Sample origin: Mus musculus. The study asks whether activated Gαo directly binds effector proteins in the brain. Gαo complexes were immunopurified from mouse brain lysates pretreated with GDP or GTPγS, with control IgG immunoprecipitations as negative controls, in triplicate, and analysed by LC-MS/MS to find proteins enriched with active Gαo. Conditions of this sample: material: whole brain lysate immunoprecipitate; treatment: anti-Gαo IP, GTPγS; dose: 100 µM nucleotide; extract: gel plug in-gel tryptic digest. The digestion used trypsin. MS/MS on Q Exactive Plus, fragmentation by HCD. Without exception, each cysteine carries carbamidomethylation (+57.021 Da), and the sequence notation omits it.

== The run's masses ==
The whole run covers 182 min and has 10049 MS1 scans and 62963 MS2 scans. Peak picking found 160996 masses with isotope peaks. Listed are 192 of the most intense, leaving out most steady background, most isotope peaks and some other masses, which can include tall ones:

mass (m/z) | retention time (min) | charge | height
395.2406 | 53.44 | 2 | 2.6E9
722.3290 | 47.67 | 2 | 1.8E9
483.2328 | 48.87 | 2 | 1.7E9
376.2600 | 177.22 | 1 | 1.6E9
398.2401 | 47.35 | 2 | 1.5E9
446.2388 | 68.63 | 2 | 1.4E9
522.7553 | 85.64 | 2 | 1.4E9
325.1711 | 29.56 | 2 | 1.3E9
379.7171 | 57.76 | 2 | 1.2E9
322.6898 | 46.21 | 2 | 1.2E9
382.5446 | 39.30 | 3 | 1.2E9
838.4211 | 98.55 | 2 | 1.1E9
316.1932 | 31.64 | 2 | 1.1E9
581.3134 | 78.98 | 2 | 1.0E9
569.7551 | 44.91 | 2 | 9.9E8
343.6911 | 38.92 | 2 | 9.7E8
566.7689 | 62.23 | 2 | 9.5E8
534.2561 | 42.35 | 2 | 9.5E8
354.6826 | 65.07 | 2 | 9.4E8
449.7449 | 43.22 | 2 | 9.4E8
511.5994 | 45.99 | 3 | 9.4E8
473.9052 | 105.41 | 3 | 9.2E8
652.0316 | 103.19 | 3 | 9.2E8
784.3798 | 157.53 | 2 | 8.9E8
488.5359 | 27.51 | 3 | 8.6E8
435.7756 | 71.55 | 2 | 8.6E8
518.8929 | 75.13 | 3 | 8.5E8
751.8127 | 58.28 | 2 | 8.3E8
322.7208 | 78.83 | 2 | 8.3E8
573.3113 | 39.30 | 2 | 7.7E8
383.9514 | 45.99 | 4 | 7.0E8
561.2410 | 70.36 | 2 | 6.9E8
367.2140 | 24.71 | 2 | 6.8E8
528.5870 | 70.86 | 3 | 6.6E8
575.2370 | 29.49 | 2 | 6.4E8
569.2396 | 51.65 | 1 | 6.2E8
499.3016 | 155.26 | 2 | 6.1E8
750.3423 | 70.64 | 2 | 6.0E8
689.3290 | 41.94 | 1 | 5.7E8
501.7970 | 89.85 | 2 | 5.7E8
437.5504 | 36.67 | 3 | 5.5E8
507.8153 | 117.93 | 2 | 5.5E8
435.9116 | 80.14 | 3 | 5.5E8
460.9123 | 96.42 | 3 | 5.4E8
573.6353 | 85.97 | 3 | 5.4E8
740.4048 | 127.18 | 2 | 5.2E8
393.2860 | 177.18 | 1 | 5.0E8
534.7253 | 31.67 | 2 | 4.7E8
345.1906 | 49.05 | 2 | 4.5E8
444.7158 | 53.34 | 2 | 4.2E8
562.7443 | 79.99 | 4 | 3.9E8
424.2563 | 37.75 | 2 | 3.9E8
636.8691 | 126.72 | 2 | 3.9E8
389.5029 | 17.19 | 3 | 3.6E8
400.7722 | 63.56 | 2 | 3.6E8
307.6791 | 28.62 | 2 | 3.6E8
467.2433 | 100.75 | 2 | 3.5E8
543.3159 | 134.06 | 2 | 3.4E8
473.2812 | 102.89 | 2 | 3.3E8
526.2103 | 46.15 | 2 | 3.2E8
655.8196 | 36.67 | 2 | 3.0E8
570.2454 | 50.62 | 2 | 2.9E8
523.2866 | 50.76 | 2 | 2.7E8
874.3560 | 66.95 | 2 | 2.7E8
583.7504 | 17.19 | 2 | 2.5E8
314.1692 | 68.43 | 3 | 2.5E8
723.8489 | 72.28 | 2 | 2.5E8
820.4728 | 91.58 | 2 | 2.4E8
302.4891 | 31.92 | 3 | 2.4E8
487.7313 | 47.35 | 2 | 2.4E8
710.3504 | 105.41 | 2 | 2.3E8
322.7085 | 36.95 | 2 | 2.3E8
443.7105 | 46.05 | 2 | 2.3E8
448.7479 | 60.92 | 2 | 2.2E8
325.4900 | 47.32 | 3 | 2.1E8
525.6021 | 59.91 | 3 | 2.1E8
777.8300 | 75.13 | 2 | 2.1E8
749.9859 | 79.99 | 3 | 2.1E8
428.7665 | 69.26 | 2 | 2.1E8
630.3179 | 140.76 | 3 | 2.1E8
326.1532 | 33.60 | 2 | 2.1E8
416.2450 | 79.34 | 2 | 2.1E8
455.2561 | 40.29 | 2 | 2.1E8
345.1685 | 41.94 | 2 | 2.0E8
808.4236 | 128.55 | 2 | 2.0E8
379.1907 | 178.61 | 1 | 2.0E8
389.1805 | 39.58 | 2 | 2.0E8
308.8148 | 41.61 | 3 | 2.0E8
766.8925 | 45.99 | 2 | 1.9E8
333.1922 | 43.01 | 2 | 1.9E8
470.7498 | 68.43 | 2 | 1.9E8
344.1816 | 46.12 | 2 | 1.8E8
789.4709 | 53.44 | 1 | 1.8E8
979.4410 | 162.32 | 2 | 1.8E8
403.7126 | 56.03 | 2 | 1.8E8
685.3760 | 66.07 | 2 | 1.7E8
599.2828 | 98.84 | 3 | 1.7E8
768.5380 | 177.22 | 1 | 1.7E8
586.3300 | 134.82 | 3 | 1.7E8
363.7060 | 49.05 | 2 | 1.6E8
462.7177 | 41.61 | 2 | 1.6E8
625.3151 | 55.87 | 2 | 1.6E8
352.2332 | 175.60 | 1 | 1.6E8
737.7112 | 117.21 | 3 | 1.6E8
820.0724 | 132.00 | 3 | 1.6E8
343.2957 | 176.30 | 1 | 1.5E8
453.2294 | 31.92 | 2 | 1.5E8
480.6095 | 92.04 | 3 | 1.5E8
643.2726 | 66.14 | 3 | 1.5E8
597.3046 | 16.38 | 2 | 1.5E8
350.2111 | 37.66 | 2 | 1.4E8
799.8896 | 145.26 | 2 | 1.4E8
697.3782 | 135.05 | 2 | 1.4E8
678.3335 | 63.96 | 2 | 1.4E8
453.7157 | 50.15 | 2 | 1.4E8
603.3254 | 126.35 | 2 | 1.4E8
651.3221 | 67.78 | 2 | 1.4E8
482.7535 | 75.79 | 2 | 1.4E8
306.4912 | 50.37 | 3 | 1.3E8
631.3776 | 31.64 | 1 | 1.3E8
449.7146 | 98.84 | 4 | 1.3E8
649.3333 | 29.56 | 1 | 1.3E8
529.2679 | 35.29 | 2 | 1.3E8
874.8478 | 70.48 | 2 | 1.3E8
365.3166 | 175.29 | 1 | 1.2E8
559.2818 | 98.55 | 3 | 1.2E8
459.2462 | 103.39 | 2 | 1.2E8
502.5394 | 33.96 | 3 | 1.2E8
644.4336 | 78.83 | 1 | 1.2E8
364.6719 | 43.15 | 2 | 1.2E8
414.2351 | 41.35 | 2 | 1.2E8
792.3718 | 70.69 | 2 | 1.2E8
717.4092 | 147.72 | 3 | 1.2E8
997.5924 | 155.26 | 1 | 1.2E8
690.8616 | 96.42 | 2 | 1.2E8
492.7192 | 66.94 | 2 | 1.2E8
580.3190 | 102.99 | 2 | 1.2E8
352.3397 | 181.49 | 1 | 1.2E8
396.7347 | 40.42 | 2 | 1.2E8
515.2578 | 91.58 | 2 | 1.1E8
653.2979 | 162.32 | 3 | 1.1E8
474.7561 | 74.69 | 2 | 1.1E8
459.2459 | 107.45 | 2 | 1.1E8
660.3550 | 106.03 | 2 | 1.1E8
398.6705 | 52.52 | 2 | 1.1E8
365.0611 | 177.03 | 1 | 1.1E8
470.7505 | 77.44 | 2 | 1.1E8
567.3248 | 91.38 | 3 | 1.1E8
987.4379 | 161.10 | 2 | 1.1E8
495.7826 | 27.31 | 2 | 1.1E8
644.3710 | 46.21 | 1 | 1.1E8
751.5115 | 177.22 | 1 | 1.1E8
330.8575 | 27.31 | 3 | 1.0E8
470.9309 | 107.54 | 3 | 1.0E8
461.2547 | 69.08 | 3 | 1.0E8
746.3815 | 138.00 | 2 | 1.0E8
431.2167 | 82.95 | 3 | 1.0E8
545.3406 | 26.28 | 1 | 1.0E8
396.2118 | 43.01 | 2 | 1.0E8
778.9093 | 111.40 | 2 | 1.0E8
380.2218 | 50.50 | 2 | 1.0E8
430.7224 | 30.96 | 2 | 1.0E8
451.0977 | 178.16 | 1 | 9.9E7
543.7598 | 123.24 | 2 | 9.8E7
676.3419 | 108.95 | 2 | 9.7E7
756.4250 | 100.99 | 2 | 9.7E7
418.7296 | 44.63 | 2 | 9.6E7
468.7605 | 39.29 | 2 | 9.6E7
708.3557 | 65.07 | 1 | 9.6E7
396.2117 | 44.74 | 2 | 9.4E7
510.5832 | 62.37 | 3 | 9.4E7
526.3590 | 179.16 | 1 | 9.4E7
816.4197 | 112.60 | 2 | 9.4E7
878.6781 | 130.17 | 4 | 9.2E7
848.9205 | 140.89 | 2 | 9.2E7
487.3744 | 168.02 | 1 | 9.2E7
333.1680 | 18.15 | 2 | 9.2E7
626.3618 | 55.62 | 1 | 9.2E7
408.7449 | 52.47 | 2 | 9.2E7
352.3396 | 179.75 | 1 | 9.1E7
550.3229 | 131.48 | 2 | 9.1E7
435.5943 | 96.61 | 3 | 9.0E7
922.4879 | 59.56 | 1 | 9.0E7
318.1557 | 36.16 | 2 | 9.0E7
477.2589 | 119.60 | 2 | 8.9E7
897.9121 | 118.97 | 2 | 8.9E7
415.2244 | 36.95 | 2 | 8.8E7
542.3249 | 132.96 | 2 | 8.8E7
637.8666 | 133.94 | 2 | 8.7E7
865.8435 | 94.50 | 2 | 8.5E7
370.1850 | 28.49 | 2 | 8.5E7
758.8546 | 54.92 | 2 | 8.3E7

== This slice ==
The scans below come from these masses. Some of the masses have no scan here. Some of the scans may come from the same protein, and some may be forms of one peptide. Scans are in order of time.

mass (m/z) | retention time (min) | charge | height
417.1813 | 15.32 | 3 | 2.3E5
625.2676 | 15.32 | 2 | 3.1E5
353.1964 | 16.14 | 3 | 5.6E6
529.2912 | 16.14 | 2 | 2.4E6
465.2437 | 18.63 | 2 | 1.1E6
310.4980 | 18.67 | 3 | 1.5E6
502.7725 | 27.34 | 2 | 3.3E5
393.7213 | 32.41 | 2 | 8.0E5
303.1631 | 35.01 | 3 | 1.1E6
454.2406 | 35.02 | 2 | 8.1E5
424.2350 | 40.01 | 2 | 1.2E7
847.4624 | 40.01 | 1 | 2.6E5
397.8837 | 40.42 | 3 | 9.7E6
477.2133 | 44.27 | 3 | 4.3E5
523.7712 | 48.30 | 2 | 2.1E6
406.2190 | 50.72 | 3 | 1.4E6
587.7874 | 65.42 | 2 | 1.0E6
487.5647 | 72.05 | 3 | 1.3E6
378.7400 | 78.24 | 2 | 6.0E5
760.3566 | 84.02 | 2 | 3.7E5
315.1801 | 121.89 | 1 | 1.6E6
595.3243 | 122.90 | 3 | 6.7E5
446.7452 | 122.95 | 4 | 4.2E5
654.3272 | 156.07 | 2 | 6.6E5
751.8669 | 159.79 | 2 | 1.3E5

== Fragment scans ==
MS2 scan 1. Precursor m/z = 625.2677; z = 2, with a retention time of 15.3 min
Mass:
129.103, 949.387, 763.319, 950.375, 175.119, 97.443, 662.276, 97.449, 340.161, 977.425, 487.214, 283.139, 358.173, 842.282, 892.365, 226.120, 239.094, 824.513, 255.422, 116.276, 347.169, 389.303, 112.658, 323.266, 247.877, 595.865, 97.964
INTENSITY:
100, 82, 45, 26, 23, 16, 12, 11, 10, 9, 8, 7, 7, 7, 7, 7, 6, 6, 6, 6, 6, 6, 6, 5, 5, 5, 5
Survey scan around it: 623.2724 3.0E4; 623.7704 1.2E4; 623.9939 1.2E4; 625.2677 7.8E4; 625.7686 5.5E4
Fragment ions: 175.119 is y1, 283.139 is b3-18, 340.161 is b4-18, 347.169 is y3, 358.173 is b4, 487.214 is b5, 662.276 is y6, 763.319 is y7, 892.365 is y8, 949.387 is y9
Likeliest peptide: GDKGETGEQ(+0.98)GDR
Conf.: 0.95

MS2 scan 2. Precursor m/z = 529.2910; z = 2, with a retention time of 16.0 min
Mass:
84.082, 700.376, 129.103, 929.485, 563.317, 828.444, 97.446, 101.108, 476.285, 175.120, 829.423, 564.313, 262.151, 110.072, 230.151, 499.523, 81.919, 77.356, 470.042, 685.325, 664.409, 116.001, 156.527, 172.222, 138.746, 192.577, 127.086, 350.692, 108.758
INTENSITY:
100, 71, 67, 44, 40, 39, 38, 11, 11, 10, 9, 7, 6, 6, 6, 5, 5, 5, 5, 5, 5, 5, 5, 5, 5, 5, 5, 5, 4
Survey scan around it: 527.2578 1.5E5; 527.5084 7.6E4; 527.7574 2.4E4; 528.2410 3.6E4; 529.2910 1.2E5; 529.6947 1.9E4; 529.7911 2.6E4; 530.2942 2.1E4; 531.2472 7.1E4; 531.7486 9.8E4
Fragment ions: 84.082 is imm(K-17), 101.108 is a1, 110.072 is imm(H), 175.120 is y1, 230.151 is b2, 262.151 is y2, 350.692 is y6^2, 476.285 is y4, 563.317 is y5, 700.376 is y6, 929.485 is y8
Likeliest peptide: KTQHSTLSR
Conf.: 0.99

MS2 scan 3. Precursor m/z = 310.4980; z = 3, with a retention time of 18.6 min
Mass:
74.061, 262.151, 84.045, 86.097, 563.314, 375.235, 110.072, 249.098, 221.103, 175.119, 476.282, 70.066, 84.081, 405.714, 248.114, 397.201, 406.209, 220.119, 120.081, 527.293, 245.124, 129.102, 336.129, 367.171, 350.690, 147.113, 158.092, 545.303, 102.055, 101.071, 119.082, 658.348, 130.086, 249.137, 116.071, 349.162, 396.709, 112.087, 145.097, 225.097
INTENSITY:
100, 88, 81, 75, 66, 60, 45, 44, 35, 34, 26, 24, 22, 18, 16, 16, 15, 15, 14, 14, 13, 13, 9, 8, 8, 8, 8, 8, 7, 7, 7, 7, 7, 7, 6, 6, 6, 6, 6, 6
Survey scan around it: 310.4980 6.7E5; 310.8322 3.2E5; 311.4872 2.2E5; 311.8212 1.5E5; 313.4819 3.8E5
Compared with scan 2, this peptide measures about 128.10 Da lighter. Shared peaks include that scan's y1, y2, y4, y5 and y6^2.
Fragment ions: 74.061 is a1, 84.045 is imm(Q-17), 86.097 is imm(L/I), 101.071 is imm(Q), 110.072 is imm(H), 112.087 is imm(R-17), 158.092 is y1-17, 175.119 is y1, 225.097 is int HS, 245.124 is y2-17, 262.151 is y2, 349.162 is b3-18, 350.690 is y6^2, 367.171 is b3, 375.235 is y3, 405.714 is y7-18^2, 406.209 is y7-17^2, 476.282 is y4, 545.303 is y5-18, 563.314 is y5
Likeliest peptide: TQHSTLSR
Conf.: 0.99

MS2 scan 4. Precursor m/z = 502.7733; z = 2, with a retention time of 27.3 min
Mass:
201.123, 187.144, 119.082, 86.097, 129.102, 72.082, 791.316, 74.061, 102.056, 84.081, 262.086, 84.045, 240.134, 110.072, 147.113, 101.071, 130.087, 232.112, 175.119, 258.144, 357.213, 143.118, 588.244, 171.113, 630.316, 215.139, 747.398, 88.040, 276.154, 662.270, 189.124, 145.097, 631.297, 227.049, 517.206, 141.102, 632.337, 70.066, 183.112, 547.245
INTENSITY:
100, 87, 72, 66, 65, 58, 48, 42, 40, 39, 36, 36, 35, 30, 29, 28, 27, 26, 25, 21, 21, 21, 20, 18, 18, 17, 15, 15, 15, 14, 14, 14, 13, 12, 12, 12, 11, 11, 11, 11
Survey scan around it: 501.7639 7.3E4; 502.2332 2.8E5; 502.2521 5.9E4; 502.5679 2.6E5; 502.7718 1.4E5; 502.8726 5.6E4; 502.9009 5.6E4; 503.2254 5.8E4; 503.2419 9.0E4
Fragment ions: 72.082 is imm(V), 84.045 is imm(E-18), 84.081 is imm(K-17), 102.056 is imm(E), 129.102 is y1-18, 130.087 is y1-17, 147.113 is y1, 240.134 is b2-18, 258.144 is b2, 276.154 is y2, 357.213 is b3, 630.316 is y5-18, 631.297 is y5-17, 747.398 is y6
Likeliest peptide: KEVSEREK
Conf.: 0.80

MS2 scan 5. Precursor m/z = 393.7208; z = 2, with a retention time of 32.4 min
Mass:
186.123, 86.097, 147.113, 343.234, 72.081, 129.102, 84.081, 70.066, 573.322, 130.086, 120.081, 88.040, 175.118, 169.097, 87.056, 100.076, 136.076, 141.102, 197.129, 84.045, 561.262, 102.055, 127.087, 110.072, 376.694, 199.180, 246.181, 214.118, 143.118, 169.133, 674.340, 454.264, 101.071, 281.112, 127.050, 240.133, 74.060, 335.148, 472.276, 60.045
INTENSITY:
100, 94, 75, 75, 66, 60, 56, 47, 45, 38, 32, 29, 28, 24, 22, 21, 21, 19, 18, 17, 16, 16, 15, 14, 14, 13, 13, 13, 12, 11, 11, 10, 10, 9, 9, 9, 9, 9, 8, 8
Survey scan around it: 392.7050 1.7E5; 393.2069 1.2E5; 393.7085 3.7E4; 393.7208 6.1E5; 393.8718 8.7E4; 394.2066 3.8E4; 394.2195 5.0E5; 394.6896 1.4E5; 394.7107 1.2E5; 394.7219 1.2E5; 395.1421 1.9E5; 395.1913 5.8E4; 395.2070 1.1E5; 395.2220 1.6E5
Fragment ions: 70.066 is imm(P), 72.081 is imm(V), 74.060 is imm(T), 84.045 is imm(E-18), 84.081 is imm(K-17), 87.056 is a1, 102.055 is imm(E), 129.102 is y1-18, 130.086 is y1-17, 147.113 is y1, 169.133 is int PV-28, 186.123 is a2, 197.129 is int PV, 214.118 is b2, 246.181 is y2, 343.234 is y3, 454.264 is y4-18, 472.276 is y4, 573.322 is y5
Likeliest peptide: NVTEPVK
Conf.: 0.99

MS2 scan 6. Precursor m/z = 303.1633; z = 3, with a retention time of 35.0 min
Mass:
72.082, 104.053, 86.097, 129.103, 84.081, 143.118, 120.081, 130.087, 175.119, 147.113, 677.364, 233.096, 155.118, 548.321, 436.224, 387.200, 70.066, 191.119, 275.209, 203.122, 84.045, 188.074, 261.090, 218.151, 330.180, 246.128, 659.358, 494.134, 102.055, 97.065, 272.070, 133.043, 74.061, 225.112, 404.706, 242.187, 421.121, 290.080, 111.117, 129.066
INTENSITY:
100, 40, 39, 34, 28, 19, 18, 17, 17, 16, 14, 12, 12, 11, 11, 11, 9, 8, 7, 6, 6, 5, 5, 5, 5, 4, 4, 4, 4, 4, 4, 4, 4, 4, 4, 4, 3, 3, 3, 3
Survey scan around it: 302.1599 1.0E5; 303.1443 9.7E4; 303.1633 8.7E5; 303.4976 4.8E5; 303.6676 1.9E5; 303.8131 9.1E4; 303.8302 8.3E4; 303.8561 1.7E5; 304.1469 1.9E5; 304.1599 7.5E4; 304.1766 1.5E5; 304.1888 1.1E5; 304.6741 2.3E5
Fragment ions: 72.082 is imm(V), 74.061 is y1^2, 84.045 is imm(E-18), 84.081 is imm(K-17), 86.097 is imm(L/I), 102.055 is imm(E), 104.053 is imm(M), 129.103 is y1-18, 130.087 is y1-17, 133.043 is imm(C(cam)), 147.113 is y1, 203.122 is a2, 233.096 is int ME-28, 242.187 is int LK, 261.090 is int ME, 272.070 is int EC-18, 275.209 is y2, 290.080 is int EC, 330.180 is y5-18^2, 404.706 is y6^2, 421.121 is int MEC, 548.321 is y4, 659.358 is y5-18, 677.364 is y5
Likeliest peptide: VMECLKK
Conf.: 0.99

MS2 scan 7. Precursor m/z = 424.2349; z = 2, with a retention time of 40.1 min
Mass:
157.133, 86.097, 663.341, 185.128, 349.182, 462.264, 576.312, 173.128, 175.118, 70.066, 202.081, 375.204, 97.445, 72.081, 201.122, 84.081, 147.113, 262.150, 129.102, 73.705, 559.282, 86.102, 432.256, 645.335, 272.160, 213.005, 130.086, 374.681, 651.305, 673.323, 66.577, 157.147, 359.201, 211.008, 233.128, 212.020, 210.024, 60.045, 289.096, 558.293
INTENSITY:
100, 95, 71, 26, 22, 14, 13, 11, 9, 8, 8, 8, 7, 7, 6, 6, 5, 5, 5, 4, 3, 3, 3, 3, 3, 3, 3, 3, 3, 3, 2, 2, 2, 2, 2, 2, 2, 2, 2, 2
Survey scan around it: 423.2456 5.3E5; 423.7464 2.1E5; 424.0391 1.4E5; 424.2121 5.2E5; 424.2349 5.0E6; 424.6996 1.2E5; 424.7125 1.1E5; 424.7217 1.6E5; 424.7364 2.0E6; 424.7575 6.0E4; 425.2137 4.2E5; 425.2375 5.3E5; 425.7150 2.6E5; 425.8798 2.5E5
Fragment ions: 60.045 is imm(S), 86.097 is imm(L/I), 157.133 is a2, 173.128 is int LS-28, 175.118 is y1, 185.128 is b2, 201.122 is int LS, 202.081 is int SN, 262.150 is y2, 272.160 is b3, 349.182 is y3, 462.264 is y4, 558.293 is y5-18, 559.282 is y5-17, 576.312 is y5, 645.335 is y6-18, 663.341 is y6
Likeliest peptide: ALSNLSSR
Conf.: 0.99

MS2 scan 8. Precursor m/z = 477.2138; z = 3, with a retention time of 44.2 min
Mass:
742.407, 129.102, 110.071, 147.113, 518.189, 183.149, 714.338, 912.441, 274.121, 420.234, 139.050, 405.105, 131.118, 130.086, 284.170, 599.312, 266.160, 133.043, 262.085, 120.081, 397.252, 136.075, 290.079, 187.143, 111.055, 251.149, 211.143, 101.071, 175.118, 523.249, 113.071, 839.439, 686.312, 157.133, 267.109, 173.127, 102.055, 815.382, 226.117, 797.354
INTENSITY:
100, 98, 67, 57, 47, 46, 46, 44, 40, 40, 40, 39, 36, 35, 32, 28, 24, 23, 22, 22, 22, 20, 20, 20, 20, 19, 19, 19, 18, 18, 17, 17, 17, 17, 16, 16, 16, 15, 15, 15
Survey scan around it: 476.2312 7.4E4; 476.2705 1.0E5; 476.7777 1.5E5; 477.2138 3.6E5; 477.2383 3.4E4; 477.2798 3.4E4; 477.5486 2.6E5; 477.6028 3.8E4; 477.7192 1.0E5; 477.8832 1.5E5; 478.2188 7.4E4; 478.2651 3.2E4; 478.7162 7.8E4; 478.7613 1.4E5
Fragment ions: 102.055 is imm(E), 110.071 is imm(H), 129.102 is y1-18, 130.086 is y1-17, 133.043 is imm(C(cam)), 147.113 is y1, 266.160 is y2-18, 274.121 is b2, 284.170 is y2, 397.252 is y3, 405.105 is int CED, 518.189 is b4, 599.312 is y5, 714.338 is y6, 815.382 is y7, 912.441 is y8
Likeliest peptide: ICEDPTDSDLHK
Conf.: 0.99

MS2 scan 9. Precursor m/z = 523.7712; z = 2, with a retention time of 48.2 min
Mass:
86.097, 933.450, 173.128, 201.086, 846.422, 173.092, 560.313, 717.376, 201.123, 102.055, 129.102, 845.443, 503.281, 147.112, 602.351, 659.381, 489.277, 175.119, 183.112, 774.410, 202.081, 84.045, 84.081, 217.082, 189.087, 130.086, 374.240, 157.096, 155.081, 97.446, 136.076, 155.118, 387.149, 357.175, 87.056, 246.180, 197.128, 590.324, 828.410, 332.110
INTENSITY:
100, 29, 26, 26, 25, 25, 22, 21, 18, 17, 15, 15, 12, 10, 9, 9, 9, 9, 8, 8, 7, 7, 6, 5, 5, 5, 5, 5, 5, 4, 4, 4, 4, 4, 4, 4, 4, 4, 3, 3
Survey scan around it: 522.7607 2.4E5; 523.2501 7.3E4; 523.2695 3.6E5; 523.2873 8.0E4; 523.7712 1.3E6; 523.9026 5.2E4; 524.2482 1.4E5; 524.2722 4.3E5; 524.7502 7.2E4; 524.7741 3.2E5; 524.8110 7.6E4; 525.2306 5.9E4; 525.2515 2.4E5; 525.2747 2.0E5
Fragment ions: 84.045 is imm(E-18), 84.081 is imm(K-17), 86.097 is imm(L/I), 102.055 is imm(E), 129.102 is y1-18, 130.086 is y1-17, 147.112 is y1, 173.128 is a2, 183.112 is b2-18, 189.087 is int SE-28, 201.123 is b2, 217.082 is int SE, 246.180 is y2, 332.110 is int SED, 357.175 is int VEQ, 374.240 is y3, 503.281 is y4, 602.351 is y5, 717.376 is y6, 828.410 is y7-18, 846.422 is y7, 933.450 is y8
Likeliest peptide: LSEDVEQVK
Conf.: 0.99

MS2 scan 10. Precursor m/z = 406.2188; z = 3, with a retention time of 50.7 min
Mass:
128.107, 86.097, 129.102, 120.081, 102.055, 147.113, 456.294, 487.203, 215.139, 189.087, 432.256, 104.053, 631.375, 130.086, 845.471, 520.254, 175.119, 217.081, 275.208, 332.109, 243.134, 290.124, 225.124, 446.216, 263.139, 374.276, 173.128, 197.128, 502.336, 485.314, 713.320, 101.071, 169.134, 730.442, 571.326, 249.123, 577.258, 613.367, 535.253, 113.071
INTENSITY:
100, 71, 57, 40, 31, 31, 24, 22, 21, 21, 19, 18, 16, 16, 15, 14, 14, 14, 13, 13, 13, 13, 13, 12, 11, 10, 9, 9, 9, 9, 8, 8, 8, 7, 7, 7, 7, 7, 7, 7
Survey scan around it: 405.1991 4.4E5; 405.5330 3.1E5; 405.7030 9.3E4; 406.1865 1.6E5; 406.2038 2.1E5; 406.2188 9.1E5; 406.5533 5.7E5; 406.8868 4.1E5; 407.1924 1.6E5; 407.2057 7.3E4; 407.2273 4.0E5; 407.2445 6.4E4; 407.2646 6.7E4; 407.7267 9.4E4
Fragment ions: 86.097 is imm(L/I), 101.071 is imm(Q), 102.055 is imm(E), 128.107 is a1, 129.102 is y1-18, 130.086 is y1-17, 147.113 is y1, 189.087 is int SE-28, 215.139 is a2, 217.081 is int SE, 225.124 is b2-18, 243.134 is b2, 275.208 is y2, 332.109 is int SED, 374.276 is y3, 485.314 is y4-17, 487.203 is b4, 502.336 is y4, 613.367 is y5-18, 631.375 is y5, 730.442 is y6, 845.471 is y7
Likeliest peptide: (+42.01)-LSEDVEQVKK
Conf.: 0.85

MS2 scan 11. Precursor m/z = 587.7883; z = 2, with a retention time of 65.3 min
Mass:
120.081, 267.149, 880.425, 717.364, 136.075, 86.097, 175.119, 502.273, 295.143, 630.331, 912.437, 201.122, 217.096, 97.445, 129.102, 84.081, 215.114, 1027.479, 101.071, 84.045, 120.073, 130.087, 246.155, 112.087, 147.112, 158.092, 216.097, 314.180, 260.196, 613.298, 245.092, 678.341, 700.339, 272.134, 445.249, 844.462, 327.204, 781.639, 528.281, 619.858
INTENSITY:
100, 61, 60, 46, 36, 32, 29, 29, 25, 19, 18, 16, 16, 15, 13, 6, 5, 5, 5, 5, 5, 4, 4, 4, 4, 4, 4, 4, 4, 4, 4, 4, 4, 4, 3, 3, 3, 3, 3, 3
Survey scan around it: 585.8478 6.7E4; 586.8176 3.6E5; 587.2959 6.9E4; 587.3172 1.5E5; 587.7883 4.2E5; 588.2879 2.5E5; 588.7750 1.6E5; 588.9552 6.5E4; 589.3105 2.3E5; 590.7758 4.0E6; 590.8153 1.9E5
Fragment ions: 84.045 is imm(Q-17), 101.071 is imm(Q), 112.087 is imm(R-17), 120.081 is imm(F), 136.075 is imm(Y), 158.092 is y1-17, 175.119 is y1, 216.097 is int SQ, 246.155 is y2, 267.149 is a2, 295.143 is b2, 445.249 is y4, 502.273 is y5, 613.298 is y6-17, 630.331 is y6, 700.339 is y7-17, 717.364 is y7, 880.425 is y8
Likeliest peptide: FFYSQGAQAR
Conf.: 0.99

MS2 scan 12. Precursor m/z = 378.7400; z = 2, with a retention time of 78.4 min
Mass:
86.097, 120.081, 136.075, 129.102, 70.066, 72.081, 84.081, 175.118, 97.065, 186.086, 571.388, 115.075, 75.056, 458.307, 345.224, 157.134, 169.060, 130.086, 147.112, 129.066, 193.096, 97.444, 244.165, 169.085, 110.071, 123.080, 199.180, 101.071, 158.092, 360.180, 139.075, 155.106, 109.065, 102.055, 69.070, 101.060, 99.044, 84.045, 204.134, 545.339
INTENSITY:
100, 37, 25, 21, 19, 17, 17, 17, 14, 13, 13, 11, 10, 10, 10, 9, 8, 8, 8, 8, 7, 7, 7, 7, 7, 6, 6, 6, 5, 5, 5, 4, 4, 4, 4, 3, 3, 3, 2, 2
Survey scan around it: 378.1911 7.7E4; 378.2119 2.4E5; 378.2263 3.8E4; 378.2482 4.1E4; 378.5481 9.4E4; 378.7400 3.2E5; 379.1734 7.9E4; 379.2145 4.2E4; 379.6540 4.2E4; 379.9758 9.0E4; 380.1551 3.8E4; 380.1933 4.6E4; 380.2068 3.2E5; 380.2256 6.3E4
Fragment ions: 84.045 is imm(Q-17), 86.097 is imm(L/I), 101.071 is imm(Q), 158.092 is a2, 169.060 is b2-17, 175.118 is y1, 186.086 is b2, 345.224 is y3, 458.307 is y4, 571.388 is y5
Likeliest peptide: GQLLGLR
Conf.: 0.95

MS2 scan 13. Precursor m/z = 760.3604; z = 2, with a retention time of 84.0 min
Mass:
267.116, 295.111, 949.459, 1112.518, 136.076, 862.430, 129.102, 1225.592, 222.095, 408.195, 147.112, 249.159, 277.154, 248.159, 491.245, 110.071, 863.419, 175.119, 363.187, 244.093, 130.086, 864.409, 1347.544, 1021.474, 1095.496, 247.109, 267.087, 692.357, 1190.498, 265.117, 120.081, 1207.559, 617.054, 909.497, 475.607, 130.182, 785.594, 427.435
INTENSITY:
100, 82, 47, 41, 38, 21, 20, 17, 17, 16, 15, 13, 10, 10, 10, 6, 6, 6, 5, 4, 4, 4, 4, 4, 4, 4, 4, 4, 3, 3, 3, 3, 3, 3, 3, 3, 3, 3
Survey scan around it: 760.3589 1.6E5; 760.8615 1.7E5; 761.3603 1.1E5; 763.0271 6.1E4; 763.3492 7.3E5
Fragment ions: 129.102 is y1-18, 130.086 is y1-17, 136.076 is imm(Y), 147.112 is y1, 244.093 is int QD, 248.159 is y2, 249.159 is int YI-28, 267.116 is a2, 277.154 is int YI, 295.111 is b2, 363.187 is y3, 408.195 is b3, 491.245 is y4, 862.430 is y8, 949.459 is y9, 1095.496 is y10-17, 1112.518 is y10, 1225.592 is y11
Likeliest peptide: MYIYSGNSLQDTK
Conf.: 0.99

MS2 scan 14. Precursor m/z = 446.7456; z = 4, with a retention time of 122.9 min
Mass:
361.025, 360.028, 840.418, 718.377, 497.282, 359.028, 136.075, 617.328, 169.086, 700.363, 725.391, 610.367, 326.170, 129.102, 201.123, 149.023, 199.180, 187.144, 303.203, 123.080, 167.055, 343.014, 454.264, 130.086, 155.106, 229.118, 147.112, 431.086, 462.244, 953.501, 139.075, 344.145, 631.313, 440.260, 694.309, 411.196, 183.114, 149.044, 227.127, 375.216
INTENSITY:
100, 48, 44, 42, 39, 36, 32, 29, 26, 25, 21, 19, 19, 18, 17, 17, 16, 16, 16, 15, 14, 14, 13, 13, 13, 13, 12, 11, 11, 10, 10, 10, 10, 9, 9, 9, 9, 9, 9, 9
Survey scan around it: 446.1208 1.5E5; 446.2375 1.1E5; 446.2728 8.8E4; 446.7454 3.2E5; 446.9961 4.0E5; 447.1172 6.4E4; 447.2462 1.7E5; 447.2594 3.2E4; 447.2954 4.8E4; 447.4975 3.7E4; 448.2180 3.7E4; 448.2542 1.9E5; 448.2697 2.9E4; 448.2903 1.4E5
Fragment ions: 129.102 is y1-18, 130.086 is y1-17, 136.075 is imm(Y), 147.112 is y1, 303.203 is y3, 326.170 is int PID, 344.145 is int LDD, 440.260 is y4, 454.264 is b4, 497.282 is y5, 610.367 is y6, 617.328 is b5, 700.363 is b6-18, 718.377 is b6, 725.391 is y7, 840.418 is y8, 953.501 is y9
Likeliest peptide: KPIDYTILDDIGHGVK
Conf.: 0.99

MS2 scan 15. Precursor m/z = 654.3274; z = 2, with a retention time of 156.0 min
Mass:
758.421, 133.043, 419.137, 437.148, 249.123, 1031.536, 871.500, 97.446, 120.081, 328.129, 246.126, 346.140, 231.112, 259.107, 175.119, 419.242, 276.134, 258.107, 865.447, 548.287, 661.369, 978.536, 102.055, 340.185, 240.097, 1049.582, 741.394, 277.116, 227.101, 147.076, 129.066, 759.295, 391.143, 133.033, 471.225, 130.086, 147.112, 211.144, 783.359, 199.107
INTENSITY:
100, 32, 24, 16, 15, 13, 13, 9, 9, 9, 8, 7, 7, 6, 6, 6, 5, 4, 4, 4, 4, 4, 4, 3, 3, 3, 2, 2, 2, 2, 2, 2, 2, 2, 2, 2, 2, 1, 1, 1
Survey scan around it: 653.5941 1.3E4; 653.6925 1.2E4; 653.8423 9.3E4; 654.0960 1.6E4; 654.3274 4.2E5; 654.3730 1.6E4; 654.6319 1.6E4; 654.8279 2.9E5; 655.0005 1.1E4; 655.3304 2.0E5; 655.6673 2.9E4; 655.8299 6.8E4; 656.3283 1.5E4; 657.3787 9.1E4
Fragment ions: 102.055 is a1, 120.081 is imm(F), 133.043 is imm(C(cam)), 175.119 is y1, 211.144 is int IP, 249.123 is a2, 259.107 is b2-18, 277.116 is b2, 340.185 is int PLE, 419.137 is b3-18, 419.242 is y3, 437.148 is b3, 471.225 is int PLEM, 548.287 is y4, 661.369 is y5, 741.394 is y6-17, 758.421 is y6, 871.500 is y7, 1031.536 is y8
Likeliest peptide: EFCIPLEMLR
Conf.: 0.99

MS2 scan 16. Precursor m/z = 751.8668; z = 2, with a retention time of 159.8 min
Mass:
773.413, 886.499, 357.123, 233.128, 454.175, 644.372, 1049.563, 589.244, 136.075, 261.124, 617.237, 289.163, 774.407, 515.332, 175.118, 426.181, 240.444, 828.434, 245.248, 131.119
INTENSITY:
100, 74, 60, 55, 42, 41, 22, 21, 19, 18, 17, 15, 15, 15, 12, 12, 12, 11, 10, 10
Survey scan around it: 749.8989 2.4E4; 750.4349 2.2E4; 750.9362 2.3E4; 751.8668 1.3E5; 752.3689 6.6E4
Fragment ions: 136.075 is imm(Y), 175.118 is y1, 233.128 is int PY-28, 261.124 is int PY, 289.163 is y2, 357.123 is b3, 426.181 is a4, 454.175 is b4, 515.332 is y4, 589.244 is a5, 617.237 is b5, 644.372 is y5, 773.413 is y6, 886.499 is y7, 1049.563 is y8
Likeliest peptide: (-17.03)-QMNPYIEEILNR
Conf.: 0.99

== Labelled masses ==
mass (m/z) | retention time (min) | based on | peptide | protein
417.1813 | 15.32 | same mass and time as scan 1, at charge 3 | GDKGETGEQ(+0.98)GDR | Col1a1
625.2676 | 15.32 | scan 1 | GDKGETGEQ(+0.98)GDR | Col1a1
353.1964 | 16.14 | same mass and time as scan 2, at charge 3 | KTQHSTLSR | Stx1b (or a close relative)
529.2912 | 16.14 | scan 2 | KTQHSTLSR | Stx1b (or a close relative)
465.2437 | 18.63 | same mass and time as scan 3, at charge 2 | TQHSTLSR | Stx1b (or a close relative)
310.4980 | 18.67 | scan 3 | TQHSTLSR | Stx1b (or a close relative)
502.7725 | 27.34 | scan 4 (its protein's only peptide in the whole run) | KEVSEREK (uncertain) | Cdk5rap2, if the peptide is right (rests on one peptide)
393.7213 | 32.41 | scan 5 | NVTEPVK | Eipr1
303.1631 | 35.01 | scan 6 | VMECLKK | Vps35
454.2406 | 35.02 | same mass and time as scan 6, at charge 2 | VMECLKK | Vps35
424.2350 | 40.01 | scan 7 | ALSNLSSR | Cds2
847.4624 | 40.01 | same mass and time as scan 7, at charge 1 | ALSNLSSR | Cds2
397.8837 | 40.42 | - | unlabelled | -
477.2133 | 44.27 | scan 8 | ICEDPTDSDLHK | Rasal2
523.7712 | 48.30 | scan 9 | LSEDVEQVK | Stx1b
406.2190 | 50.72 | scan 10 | (+42.01)-LSEDVEQVKK | Stx1b
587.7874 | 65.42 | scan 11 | FFYSQGAQAR | Phactr1
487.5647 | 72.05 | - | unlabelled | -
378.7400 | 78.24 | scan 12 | GQLLGLR | Mapk8ip3 (or a close relative)
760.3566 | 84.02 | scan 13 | MYIYSGNSLQDTK | Phaf1
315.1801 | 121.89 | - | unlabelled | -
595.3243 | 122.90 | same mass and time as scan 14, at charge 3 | KPIDYTILDDIGHGVK | Abi2
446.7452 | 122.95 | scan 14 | KPIDYTILDDIGHGVK | Abi2
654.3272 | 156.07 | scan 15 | EFCIPLEMLR | Pi4ka
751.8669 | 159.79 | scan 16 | (-17.03)-QMNPYIEEILNR | Xpot

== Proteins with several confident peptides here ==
- Scans 2, 3, 9 and 10: 4 peptides of Syntaxin-1B (Stx1b, P61264). These scans cover residues 46-55 and 116-124 of its 288 residues. 2 of the peptides could also come from a close relative.